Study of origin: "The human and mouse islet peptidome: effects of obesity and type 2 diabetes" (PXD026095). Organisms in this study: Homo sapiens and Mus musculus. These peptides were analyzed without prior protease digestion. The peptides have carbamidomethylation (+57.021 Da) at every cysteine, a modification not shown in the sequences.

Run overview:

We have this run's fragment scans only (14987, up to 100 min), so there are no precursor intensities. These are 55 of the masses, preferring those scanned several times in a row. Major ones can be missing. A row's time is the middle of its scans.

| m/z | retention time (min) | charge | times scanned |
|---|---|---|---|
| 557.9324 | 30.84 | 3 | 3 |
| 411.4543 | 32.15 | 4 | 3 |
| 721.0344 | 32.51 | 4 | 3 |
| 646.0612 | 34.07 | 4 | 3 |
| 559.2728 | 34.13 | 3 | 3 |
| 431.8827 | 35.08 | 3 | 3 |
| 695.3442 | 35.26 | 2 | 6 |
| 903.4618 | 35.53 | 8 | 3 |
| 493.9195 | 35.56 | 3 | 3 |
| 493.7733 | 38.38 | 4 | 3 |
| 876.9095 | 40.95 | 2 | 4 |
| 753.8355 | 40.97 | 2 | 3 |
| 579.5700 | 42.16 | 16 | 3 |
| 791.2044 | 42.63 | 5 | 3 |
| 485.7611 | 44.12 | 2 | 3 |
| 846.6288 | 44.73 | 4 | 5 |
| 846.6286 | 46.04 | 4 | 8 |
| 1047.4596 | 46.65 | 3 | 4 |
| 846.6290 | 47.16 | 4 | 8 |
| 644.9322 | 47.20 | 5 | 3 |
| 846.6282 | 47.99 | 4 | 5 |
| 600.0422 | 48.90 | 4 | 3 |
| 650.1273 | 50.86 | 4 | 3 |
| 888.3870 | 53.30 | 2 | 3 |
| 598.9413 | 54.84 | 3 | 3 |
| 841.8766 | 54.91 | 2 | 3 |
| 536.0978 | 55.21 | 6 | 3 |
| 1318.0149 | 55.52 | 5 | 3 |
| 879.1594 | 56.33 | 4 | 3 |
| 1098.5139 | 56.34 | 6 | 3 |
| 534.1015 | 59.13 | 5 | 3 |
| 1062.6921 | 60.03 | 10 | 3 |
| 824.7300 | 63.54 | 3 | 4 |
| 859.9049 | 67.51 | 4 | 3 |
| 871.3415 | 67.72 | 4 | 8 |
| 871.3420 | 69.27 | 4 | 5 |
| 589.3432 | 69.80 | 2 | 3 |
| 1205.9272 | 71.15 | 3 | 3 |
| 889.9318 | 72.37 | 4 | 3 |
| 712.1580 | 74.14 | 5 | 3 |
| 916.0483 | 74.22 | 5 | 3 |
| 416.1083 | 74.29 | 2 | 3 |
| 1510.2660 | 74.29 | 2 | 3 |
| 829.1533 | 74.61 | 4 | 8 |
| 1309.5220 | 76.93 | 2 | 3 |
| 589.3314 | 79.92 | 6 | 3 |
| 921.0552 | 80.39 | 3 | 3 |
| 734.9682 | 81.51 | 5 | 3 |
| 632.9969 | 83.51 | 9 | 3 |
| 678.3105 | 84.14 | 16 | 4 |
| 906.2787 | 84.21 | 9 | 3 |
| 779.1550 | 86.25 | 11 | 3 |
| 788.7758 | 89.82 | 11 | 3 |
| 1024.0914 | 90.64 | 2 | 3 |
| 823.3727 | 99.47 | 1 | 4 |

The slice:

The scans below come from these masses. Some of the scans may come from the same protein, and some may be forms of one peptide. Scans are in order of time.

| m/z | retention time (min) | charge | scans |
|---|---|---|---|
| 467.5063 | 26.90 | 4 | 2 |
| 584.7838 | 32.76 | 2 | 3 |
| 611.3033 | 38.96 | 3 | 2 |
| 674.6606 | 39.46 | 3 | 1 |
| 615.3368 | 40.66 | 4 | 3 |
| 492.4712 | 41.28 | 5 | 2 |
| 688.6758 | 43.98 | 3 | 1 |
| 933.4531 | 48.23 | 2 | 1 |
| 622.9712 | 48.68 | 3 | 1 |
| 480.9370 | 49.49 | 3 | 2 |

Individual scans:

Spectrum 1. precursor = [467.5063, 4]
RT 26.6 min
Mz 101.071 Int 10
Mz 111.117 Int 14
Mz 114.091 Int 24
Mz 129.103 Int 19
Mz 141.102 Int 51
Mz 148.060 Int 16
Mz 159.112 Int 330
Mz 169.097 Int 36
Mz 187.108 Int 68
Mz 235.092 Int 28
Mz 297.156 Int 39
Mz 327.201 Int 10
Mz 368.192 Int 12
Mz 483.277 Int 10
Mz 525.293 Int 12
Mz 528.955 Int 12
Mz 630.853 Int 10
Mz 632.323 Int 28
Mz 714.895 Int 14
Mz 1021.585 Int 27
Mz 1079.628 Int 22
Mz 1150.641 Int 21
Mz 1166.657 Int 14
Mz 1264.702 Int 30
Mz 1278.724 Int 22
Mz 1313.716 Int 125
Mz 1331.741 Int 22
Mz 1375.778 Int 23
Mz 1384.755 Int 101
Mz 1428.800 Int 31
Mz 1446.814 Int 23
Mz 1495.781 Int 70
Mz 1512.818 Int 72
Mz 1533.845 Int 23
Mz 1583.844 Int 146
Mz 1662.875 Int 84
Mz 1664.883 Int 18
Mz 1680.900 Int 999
Explained peaks: 101.071: immonium Q; 148.060: y1+; 159.112: a2+; 169.097: b2-H2O+; 187.108: b2+; 235.092: y2+; 297.156: int PAQ; 327.201: int PTK; 368.192: int PAQA; 632.323: y6+; 1313.716: y12+; 1384.755: y13+; 1495.781: y14-NH3+; 1512.818: y14+; 1583.844: y15+; 1662.875: y16-H2O+; 1680.900: y16+
Match: SVPAQAPKRTQAPTKASE (90%)
From: Large ribosomal subunit protein eL29 (RPL29, P47914, Homo sapiens)

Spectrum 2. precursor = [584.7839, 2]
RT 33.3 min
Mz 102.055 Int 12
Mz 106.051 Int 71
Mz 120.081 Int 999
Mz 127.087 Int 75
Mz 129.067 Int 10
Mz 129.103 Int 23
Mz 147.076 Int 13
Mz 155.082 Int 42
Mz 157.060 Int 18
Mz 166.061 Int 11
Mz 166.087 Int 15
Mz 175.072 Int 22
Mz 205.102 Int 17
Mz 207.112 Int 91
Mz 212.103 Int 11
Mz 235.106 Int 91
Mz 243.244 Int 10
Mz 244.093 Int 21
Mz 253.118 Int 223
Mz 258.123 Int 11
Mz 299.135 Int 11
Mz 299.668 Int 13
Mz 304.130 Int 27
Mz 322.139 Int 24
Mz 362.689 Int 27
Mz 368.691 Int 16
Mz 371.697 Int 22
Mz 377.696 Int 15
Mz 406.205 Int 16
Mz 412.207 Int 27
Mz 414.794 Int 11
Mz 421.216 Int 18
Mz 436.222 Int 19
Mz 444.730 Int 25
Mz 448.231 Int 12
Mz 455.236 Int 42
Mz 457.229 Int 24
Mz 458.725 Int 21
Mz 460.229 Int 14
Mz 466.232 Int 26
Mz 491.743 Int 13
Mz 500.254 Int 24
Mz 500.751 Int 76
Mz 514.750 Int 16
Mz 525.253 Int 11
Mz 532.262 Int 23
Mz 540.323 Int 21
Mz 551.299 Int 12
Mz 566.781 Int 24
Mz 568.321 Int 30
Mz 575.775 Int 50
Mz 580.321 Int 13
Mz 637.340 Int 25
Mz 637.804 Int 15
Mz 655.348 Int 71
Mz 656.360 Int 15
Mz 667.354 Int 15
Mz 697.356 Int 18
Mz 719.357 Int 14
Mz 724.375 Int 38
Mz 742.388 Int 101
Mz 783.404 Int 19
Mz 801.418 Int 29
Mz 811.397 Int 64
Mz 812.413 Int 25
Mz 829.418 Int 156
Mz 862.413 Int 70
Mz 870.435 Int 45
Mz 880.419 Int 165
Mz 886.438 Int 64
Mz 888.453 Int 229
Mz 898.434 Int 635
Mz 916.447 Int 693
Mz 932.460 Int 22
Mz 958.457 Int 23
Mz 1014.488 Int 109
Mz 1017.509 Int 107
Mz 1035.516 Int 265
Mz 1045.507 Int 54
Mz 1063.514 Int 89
Explained peaks: 106.051: y1+; 120.081: immonium F; 127.087: a2+; 147.076: int SS-CO; 155.082: b2+; 157.060: int SS-H2O; 175.072: int SS; 212.103: b3+; 235.106: y2-H2O+; 253.118: y2+; 299.135: b4+; 322.139: y3-H2O+; 362.689: b8-H2O++; 371.697: b8++; 406.205: b9-H2O++; 455.236: b5+; 458.725: b10++; 532.262: b11++; 540.323: a6+; 551.299: b6-NH3+; 568.321: b6+; 575.775: prec-H2O++; 637.340: b7-H2O+; 655.348: b7+; 724.375: b8-H2O+; 742.388: b8+; 801.418: a9+; 811.397: b9-H2O+; 829.418: b9+; 870.435: y8+; 888.453: a10+; 898.434: b10-H2O+; 916.447: b10+; 1014.488: y10+; 1035.516: a11+; 1045.507: b11-H2O+; 1063.514: b11+
Match: GPGSRISSSSFS (99%)
From: Keratin, type II cytoskeletal 8 (KRT8, P05787, Homo sapiens) (or a close relative)

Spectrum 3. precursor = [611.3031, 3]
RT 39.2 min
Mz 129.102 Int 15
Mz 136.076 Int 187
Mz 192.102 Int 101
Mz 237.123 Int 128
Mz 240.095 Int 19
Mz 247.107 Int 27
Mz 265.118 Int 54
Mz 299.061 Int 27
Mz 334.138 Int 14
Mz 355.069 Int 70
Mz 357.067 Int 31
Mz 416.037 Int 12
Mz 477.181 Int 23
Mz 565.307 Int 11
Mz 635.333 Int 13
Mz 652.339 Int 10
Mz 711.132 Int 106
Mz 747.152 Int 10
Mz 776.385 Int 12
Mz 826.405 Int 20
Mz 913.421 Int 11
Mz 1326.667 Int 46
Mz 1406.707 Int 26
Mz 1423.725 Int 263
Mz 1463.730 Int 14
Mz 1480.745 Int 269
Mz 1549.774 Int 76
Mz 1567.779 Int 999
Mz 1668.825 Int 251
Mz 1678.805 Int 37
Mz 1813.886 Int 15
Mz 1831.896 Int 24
Explained peaks: 136.076: immonium Y; 237.123: a2+; 247.107: b2-H2O+; 265.118: b2+; 334.138: b3-H2O+; 565.307: y5+; 635.333: y12++; 652.339: y6+; 826.405: y8+; 1326.667: y13+; 1406.707: y14-NH3+; 1423.725: y14+; 1463.730: y15-NH3+; 1480.745: y15+; 1549.774: y16-H2O+; 1567.779: y16+; 1668.825: y17+; 1831.896: prec+
Match: YTSGPGSRISSSSFSRVG (99%)
From: Keratin, type II cytoskeletal 8 (KRT8, P05787, Homo sapiens) (or a close relative)

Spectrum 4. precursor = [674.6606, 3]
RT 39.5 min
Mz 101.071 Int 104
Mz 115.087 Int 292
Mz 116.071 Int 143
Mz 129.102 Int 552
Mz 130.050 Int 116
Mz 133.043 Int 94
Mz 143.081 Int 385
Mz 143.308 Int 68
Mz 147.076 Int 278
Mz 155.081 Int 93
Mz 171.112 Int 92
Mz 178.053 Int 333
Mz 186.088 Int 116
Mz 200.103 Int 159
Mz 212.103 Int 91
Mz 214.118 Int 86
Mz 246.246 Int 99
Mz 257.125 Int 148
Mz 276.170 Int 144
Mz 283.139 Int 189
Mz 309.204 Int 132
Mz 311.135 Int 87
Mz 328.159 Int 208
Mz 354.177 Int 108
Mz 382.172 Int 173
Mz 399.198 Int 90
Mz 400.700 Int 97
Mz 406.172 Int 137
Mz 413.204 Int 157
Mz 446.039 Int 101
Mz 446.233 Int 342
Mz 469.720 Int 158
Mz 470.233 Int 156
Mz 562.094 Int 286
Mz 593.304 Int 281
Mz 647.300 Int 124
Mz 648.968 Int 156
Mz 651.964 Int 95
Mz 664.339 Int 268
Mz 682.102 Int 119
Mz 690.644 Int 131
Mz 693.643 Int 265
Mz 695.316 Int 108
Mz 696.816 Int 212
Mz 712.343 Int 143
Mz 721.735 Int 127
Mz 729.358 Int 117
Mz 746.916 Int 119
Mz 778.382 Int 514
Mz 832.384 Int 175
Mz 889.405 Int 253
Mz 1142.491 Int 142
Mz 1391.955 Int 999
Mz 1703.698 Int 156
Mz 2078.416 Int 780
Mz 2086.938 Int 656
Explained peaks: 101.071: immonium Q; 115.087: a2+; 130.050: y1-NH3+; 143.081: b2+; 147.076: y1+; 214.118: b3+; 257.125: int AAN; 311.135: b4-NH3+; 328.159: b4+; 382.172: b5-NH3+; 399.198: b5+; 446.233: y4+; 470.233: b6+; 593.304: y5+; 647.300: y13++; 664.339: y6+; 729.358: b9+; 778.382: y7+; 889.405: y8-NH3+
Match: AAANAASTAASSAAQNAFKGNQ (99%)
From: Secretory carrier-associated membrane protein 1 (SCAMP1, O15126, Homo sapiens)

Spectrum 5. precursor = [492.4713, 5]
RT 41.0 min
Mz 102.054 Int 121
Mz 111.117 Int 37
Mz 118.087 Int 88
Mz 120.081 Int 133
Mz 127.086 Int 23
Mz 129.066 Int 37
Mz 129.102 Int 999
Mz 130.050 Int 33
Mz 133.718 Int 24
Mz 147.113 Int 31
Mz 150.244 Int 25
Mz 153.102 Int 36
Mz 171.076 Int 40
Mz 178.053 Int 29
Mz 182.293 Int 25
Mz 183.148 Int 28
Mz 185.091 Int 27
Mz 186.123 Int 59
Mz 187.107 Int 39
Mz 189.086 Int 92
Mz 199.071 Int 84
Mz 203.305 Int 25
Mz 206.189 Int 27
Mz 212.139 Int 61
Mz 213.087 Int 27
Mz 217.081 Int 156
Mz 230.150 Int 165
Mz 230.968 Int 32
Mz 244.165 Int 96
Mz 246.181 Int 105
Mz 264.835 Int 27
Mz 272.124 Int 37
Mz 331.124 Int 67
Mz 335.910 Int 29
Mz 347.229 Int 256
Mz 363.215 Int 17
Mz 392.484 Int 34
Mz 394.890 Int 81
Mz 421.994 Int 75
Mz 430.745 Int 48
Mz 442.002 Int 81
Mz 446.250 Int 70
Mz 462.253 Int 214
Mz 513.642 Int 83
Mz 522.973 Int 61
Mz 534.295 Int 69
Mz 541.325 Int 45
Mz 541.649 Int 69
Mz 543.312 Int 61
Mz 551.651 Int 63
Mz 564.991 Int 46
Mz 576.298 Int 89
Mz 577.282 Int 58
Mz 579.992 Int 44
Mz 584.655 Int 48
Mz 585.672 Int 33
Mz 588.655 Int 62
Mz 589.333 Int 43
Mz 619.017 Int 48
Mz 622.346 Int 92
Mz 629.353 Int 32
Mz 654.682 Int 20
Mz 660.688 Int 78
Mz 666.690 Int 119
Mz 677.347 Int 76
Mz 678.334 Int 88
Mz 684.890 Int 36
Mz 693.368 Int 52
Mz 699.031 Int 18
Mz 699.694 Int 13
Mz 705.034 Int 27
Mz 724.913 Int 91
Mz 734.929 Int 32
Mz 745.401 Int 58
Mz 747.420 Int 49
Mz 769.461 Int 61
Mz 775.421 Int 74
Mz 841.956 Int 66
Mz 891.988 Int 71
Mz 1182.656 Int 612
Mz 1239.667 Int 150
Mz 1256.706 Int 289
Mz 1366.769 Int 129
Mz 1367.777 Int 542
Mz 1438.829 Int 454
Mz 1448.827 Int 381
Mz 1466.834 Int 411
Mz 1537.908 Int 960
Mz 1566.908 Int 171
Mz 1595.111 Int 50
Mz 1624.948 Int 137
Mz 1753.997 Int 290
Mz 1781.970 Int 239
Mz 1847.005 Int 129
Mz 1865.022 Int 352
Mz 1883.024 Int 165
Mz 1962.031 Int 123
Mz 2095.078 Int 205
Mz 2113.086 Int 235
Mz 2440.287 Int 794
Explained peaks: 102.054: immonium E; 118.087: y1+; 212.139: a2+; 246.181: y2+; 272.124: int VDG; 331.124: int TND; 347.229: y3+; 394.890: b10+++; 462.253: y4+; 551.651: b15+++; 576.298: y5+; 677.347: y6+; 724.913: b13-H2O++; 1182.656: b10+; 1239.667: b11+; 1367.777: b12+; 1448.827: b13-H2O+; 1466.834: b13+; 1753.997: a16+; 1781.970: b16+; 1865.022: b17-H2O+; 1883.024: b17+; 2095.078: b19-NH3+
Match: (-17.03)-QKTTTRRIVDGKVVSETNDTKV (99%)
From: Keratin, type I cytoskeletal 18 (KRT18, P05783, Homo sapiens) (or a close relative)

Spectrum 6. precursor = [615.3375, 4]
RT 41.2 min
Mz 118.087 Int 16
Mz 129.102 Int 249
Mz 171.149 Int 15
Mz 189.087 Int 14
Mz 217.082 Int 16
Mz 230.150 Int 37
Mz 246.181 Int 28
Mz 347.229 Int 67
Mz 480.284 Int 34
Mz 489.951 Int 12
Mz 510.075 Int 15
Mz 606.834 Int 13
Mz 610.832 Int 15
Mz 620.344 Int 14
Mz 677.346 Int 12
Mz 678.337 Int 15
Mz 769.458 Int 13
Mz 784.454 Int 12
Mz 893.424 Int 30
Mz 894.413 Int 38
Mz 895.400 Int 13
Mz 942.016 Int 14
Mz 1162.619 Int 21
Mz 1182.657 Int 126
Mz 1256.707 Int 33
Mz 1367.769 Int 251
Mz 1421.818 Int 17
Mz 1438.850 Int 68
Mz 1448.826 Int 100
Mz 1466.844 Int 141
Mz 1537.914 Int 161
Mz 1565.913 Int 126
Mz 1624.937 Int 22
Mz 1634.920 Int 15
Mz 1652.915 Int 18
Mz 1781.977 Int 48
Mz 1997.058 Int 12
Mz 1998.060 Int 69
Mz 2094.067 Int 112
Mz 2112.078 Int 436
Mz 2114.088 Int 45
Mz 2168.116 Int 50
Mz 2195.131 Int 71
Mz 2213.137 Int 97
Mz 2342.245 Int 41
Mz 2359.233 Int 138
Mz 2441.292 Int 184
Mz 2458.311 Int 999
Same neutral mass as scan 5, in a different charge state and at about the same time. The peaks in common include that scan's b10+, b12+, b13+, b16+, y1+, y2+, y3+ and y6+.
Explained peaks: 118.087: y1+; 189.087: int SE-CO; 217.082: int SE; 230.150: int KT; 246.181: y2+; 347.229: y3+; 610.832: prec-H2O++++; 620.344: b11++; 677.346: y6+; 893.424: y8+; 942.016: b17++; 1162.619: b21-NH3++; 1182.657: b10+; 1367.769: b12+; 1438.850: a13+; 1448.826: b13-H2O+; 1466.844: b13+; 1537.914: a14+; 1565.913: b14+; 1624.937: a15+; 1634.920: b15-H2O+; 1652.915: b15+; 1781.977: b16+; 1997.058: b18+; 2094.067: b19-H2O+; 2112.078: b19+; 2195.131: b20-H2O+; 2213.137: b20+; 2458.311: prec+
Match: (-17.03)-QKTTTRRIVDGKVVSETNDTKV (99%)
From: Keratin, type I cytoskeletal 18 (KRT18, P05783, Homo sapiens) (or a close relative)

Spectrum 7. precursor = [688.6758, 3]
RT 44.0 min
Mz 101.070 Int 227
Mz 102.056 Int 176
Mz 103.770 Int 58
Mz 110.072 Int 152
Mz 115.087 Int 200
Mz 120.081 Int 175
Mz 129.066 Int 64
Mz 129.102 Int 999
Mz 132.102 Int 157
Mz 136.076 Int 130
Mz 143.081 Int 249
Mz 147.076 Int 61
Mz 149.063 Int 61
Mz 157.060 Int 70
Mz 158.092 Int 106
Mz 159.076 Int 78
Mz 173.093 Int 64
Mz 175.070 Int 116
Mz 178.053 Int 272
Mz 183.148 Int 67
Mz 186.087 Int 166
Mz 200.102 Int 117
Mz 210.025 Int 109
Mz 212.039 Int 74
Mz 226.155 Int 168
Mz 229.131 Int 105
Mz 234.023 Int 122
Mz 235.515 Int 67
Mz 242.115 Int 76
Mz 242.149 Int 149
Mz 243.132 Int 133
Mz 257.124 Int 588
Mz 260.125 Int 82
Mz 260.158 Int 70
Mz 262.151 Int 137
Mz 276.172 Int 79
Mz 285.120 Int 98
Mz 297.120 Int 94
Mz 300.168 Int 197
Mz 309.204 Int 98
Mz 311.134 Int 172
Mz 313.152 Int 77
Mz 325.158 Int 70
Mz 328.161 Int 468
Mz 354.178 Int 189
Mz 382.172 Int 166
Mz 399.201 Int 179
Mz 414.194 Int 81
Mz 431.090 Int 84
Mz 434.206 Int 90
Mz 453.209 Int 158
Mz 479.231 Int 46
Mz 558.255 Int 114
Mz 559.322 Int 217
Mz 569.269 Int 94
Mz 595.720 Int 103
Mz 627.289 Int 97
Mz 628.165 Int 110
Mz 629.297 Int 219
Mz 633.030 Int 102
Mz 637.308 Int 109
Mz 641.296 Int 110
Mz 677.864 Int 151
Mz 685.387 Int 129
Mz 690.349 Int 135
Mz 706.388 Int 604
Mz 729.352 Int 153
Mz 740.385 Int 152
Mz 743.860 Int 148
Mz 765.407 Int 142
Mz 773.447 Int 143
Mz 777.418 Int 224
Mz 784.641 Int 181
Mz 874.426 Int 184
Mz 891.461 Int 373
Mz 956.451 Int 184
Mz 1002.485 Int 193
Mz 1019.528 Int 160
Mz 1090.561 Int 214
Explained peaks: 101.070: immonium Q; 115.087: a2+; 120.081: immonium F; 132.102: y1+; 143.081: b2+; 147.076: int SS-CO; 157.060: int SS-H2O; 158.092: int AN-CO; 159.076: int AS; 173.093: int TA; 175.070: int SS; 186.087: int AN; 200.102: int AQ; 229.131: a3+; 242.115: int AST-H2O; 242.149: y2-H2O+; 243.132: y2-NH3+; 257.124: b3+; 260.125: int AST; 260.158: y2+; 276.172: int FK; 300.168: a4+; 311.134: b4-NH3+; 328.161: b4+; 382.172: b5-NH3+; 399.201: b5+; 414.194: y4-NH3+; 559.322: y5+; 569.269: b7-H2O+; 641.296: b8-NH3+; 706.388: y6+; 729.352: b9+; 777.418: y7+; 891.461: y8+; 956.451: b12-H2O+; 1019.528: y9+; 1090.561: y10+
Match: AANAASTAASSAAQNAFKGNQI (99%)
From: Secretory carrier-associated membrane protein 1 (SCAMP1, O15126, Homo sapiens)

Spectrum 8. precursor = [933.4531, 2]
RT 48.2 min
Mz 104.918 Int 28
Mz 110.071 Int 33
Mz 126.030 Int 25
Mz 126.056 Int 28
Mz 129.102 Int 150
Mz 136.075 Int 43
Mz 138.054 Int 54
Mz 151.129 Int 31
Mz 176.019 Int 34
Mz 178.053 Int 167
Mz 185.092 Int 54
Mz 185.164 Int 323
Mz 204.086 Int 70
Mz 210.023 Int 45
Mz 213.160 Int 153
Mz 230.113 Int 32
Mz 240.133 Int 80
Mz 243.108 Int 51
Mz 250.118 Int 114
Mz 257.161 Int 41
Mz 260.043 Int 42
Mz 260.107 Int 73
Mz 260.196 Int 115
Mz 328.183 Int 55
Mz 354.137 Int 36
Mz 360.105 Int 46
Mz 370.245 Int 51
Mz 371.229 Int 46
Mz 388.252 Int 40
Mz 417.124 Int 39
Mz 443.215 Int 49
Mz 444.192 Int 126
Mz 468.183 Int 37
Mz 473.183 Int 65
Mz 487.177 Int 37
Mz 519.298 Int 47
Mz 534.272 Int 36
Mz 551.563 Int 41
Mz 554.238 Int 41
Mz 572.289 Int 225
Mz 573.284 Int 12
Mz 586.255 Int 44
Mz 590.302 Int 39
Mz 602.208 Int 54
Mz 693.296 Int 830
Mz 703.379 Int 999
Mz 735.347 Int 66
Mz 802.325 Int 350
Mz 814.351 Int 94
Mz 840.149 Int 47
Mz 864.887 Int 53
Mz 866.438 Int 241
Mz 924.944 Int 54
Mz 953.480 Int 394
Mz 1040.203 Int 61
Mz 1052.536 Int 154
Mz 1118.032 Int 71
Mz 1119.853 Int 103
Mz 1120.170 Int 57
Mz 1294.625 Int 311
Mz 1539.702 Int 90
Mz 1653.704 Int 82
Explained peaks: 136.075: immonium Y; 185.092: int PS; 185.164: a2+; 213.160: b2+; 243.108: int GGQ; 257.161: int QK; 260.107: int MQ; 260.196: y2+; 328.183: b3+; 370.245: y3-H2O+; 371.229: y3-NH3+; 388.252: y3+; 417.124: int DDEG; 443.215: b4+; 444.192: int PSMQ; 473.183: int LDDE; 519.298: y4+; 554.238: b5-H2O+; 703.379: y6+; 814.351: b8+; 866.438: y7+; 924.944: prec-NH3++; 953.480: y8+; 1052.536: y9+; 1294.625: y12+; 1653.704: y15+
Match: VLDDEGGQVSYPSMQKI (99%)
From: Catenin delta-1 (CTNND1, O60716, Homo sapiens)

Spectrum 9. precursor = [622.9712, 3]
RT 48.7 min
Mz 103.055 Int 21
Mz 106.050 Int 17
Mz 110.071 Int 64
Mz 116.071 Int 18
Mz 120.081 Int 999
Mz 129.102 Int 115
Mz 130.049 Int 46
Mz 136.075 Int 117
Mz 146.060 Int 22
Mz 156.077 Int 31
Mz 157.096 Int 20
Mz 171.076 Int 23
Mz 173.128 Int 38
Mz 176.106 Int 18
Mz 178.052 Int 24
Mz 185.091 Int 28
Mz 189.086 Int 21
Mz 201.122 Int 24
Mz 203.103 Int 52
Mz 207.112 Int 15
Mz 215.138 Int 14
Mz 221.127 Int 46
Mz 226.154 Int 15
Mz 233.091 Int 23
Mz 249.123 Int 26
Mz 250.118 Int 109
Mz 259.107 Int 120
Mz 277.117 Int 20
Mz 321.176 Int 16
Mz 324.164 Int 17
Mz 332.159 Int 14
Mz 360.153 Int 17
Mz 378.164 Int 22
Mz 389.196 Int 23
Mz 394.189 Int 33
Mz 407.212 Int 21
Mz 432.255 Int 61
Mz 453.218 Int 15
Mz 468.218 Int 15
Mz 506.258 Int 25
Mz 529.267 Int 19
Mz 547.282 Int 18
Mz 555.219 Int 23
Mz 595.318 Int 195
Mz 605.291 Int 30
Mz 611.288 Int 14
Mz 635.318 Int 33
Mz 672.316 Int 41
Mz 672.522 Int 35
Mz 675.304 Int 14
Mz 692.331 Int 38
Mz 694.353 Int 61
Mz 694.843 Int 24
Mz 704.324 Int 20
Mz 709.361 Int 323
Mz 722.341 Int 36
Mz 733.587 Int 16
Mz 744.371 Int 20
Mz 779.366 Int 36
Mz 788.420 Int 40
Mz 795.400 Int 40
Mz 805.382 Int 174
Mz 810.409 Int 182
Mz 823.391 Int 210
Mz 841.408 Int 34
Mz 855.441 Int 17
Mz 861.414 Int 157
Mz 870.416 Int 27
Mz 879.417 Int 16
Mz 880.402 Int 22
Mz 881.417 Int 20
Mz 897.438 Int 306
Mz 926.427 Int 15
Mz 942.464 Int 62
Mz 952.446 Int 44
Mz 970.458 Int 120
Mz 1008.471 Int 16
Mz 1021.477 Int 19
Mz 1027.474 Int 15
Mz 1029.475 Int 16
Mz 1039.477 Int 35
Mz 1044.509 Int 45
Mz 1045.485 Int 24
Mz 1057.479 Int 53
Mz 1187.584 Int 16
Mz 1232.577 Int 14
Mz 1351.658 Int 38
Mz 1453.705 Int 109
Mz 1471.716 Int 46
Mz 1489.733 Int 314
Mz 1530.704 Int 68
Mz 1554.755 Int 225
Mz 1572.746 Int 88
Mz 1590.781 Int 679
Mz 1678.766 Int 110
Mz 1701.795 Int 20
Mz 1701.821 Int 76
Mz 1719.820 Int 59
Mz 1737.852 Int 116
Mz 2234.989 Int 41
Explained peaks: 120.081: immonium F; 130.049: b1+; 136.075: immonium Y; 171.076: int ST-H2O; 173.128: int SL-CO; 185.091: int TT-H2O; 189.086: int ST; 201.122: int SL; 203.103: int TT; 249.123: a2+; 259.107: b2-H2O+; 277.117: b2+; 360.153: b3-H2O+; 378.164: b3+; 432.255: y4+; 595.318: y5+; 635.318: b5+; 692.331: y6-NH3+; 694.353: a6+; 694.843: y12++; 709.361: y6+; 722.341: b6+; 795.400: a7+; 805.382: b7-H2O+; 810.409: y7+; 823.391: b7+; 897.438: y8+; 942.464: a8+; 952.446: b8-H2O+; 970.458: b8+; 1027.474: y9-NH3+; 1039.477: b9-H2O+; 1044.509: y9+; 1232.577: y11+; 1471.716: y13-H2O+; 1489.733: y13+; 1590.781: y14+; 1678.766: b14+; 1737.852: y15+
Match: (+42.01)-SFTTRSTFSTNYRSLG (99%)
From: Keratin, type I cytoskeletal 18 (KRT18, P05783, Homo sapiens) (or a close relative)

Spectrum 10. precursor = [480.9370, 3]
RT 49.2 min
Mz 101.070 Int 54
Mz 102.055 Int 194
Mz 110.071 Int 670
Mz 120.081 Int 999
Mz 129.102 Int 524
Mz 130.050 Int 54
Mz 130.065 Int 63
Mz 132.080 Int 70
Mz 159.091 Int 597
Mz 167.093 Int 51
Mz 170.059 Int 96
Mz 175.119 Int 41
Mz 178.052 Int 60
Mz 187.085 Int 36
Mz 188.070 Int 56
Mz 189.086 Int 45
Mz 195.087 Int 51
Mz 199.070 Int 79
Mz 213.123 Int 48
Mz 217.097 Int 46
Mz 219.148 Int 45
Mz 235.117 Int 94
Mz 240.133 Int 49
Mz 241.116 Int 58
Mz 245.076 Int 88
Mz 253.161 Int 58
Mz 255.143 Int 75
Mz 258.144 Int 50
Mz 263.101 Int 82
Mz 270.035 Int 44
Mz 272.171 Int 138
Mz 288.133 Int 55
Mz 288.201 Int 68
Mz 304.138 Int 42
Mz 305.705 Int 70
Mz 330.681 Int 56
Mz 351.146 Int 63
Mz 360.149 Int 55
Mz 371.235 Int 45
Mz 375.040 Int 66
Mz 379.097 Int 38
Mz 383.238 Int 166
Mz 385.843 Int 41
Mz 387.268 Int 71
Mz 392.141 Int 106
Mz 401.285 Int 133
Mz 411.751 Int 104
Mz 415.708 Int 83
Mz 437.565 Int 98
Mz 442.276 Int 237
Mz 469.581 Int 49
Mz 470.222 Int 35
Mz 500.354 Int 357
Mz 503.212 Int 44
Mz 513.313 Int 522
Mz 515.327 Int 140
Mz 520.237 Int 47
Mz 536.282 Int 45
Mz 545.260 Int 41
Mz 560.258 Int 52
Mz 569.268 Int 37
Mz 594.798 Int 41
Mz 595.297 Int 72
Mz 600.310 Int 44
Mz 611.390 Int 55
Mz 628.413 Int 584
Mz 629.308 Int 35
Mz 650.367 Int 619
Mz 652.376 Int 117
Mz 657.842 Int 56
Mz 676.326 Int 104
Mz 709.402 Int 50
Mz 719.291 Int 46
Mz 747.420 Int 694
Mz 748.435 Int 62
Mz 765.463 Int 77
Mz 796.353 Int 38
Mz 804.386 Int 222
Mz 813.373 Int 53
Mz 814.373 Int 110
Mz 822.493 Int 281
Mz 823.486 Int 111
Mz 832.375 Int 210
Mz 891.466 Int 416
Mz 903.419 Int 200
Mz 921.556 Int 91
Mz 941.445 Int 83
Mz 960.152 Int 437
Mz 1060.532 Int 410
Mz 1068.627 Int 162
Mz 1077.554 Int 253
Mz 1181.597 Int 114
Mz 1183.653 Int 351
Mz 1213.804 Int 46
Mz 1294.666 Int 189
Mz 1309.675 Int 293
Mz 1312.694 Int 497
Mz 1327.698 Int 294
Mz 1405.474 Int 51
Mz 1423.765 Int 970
Explained peaks: 101.070: immonium Q; 102.055: immonium E; 110.071: immonium H; 120.081: immonium F; 240.133: b2-H2O+; 241.116: b2-NH3+; 258.144: b2+; 288.201: y2+; 383.238: y6++; 392.141: int EDF; 401.285: y3+; 411.751: y7++; 500.354: y4+; 503.212: b4-NH3+; 520.237: b4+; 611.390: y5-NH3+; 628.413: y5+; 676.326: b6+; 748.435: y6-NH3+; 765.463: y6+; 796.353: b7-NH3+; 822.493: y7+; 921.556: y8+; 941.445: b8+; 1068.627: y9+; 1183.653: y10+; 1312.694: y11+
Match: KEDFVGHQVLRI (99%)
From: Carboxypeptidase A1 (CPA1, P15085, Homo sapiens)

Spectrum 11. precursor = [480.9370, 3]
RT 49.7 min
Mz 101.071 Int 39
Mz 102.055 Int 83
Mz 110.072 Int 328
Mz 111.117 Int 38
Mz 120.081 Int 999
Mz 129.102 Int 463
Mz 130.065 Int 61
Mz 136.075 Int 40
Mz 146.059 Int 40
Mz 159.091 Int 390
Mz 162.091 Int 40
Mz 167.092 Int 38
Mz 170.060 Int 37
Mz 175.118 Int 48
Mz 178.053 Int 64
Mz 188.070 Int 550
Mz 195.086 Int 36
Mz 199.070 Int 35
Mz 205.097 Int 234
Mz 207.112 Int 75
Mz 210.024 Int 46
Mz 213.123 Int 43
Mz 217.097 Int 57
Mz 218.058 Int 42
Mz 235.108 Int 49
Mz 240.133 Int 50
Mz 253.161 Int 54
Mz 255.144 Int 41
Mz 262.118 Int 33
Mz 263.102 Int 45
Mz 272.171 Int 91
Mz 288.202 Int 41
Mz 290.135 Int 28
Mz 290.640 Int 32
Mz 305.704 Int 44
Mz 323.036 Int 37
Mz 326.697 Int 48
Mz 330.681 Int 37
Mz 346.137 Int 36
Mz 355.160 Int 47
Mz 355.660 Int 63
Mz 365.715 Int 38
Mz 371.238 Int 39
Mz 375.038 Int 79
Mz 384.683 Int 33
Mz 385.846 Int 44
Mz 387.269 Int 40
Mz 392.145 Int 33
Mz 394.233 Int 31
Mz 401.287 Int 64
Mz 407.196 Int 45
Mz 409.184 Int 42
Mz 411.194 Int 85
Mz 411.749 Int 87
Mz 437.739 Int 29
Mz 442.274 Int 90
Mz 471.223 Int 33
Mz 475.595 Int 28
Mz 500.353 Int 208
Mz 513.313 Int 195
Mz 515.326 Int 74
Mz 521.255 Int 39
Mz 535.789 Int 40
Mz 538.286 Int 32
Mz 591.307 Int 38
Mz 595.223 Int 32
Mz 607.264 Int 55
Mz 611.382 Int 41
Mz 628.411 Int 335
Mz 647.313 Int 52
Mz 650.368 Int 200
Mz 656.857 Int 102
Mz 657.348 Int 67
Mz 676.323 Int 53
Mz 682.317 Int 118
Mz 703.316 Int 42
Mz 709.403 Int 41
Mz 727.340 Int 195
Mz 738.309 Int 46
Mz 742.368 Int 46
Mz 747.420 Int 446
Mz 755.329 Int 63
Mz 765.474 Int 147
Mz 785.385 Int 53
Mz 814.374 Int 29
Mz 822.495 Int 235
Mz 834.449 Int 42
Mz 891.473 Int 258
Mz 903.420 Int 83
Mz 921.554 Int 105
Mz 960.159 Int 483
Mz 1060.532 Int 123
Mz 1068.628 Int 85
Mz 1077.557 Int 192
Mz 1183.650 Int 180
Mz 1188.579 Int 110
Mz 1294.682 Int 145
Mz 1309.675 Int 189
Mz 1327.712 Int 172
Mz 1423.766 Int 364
The same precursor as scan 10. Recurring here: that scan's y4+, y5+, y6+, y7+, y7++, y8+, y9+ and y10+.
Explained peaks: 101.071: immonium Q; 102.055: immonium E; 110.072: immonium H; 120.081: immonium F; 240.133: b2-H2O+; 288.202: y2+; 355.160: b3-H2O+; 392.145: int EDF; 401.287: y3+; 407.196: b7++; 411.749: y7++; 471.223: b8++; 500.353: y4+; 611.382: y5-NH3+; 628.411: y5+; 656.857: y11++; 676.323: b6+; 765.474: y6+; 822.495: y7+; 921.554: y8+; 1068.628: y9+; 1183.650: y10+; 1294.682: y11-H2O+; 1309.675: b11+
Match: KEDFVGHQVLRI (99%)
From: Carboxypeptidase A1 (CPA1, P15085, Homo sapiens)

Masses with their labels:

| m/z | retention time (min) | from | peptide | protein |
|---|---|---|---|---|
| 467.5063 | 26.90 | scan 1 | SVPAQAPKRTQAPTKASE | RPL29 |
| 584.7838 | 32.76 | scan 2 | GPGSRISSSSFS | KRT8 (or a close relative) |
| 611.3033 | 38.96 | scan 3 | YTSGPGSRISSSSFSRVG | KRT8 (or a close relative) |
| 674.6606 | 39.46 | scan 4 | AAANAASTAASSAAQNAFKGNQ | SCAMP1 |
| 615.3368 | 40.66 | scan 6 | (-17.03)-QKTTTRRIVDGKVVSETNDTKV | KRT18 (or a close relative) |
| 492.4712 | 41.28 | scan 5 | (-17.03)-QKTTTRRIVDGKVVSETNDTKV | KRT18 (or a close relative) |
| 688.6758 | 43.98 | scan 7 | AANAASTAASSAAQNAFKGNQI | SCAMP1 |
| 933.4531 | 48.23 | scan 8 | VLDDEGGQVSYPSMQKI | CTNND1 |
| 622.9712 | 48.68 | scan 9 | (+42.01)-SFTTRSTFSTNYRSLG | KRT18 (or a close relative) |
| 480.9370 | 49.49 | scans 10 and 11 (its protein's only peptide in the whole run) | KEDFVGHQVLRI | CPA1 (rests on one peptide) |

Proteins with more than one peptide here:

- Scans 2 and 3: 2 peptides of Keratin, type II cytoskeletal 8 (KRT8, P05787, Homo sapiens). These scans cover residues 25-42 of its 483 residues.
- Scans 4 and 7: 2 peptides of Secretory carrier-associated membrane protein 1 (SCAMP1, O15126, Homo sapiens). These scans cover residues 316-338 of its 338 residues.
- Scans 5, 6 and 9: 2 peptides of Keratin, type I cytoskeletal 18 (KRT18, P05783, Homo sapiens). These scans cover residues 2-17 and 406-427 of its 430 residues.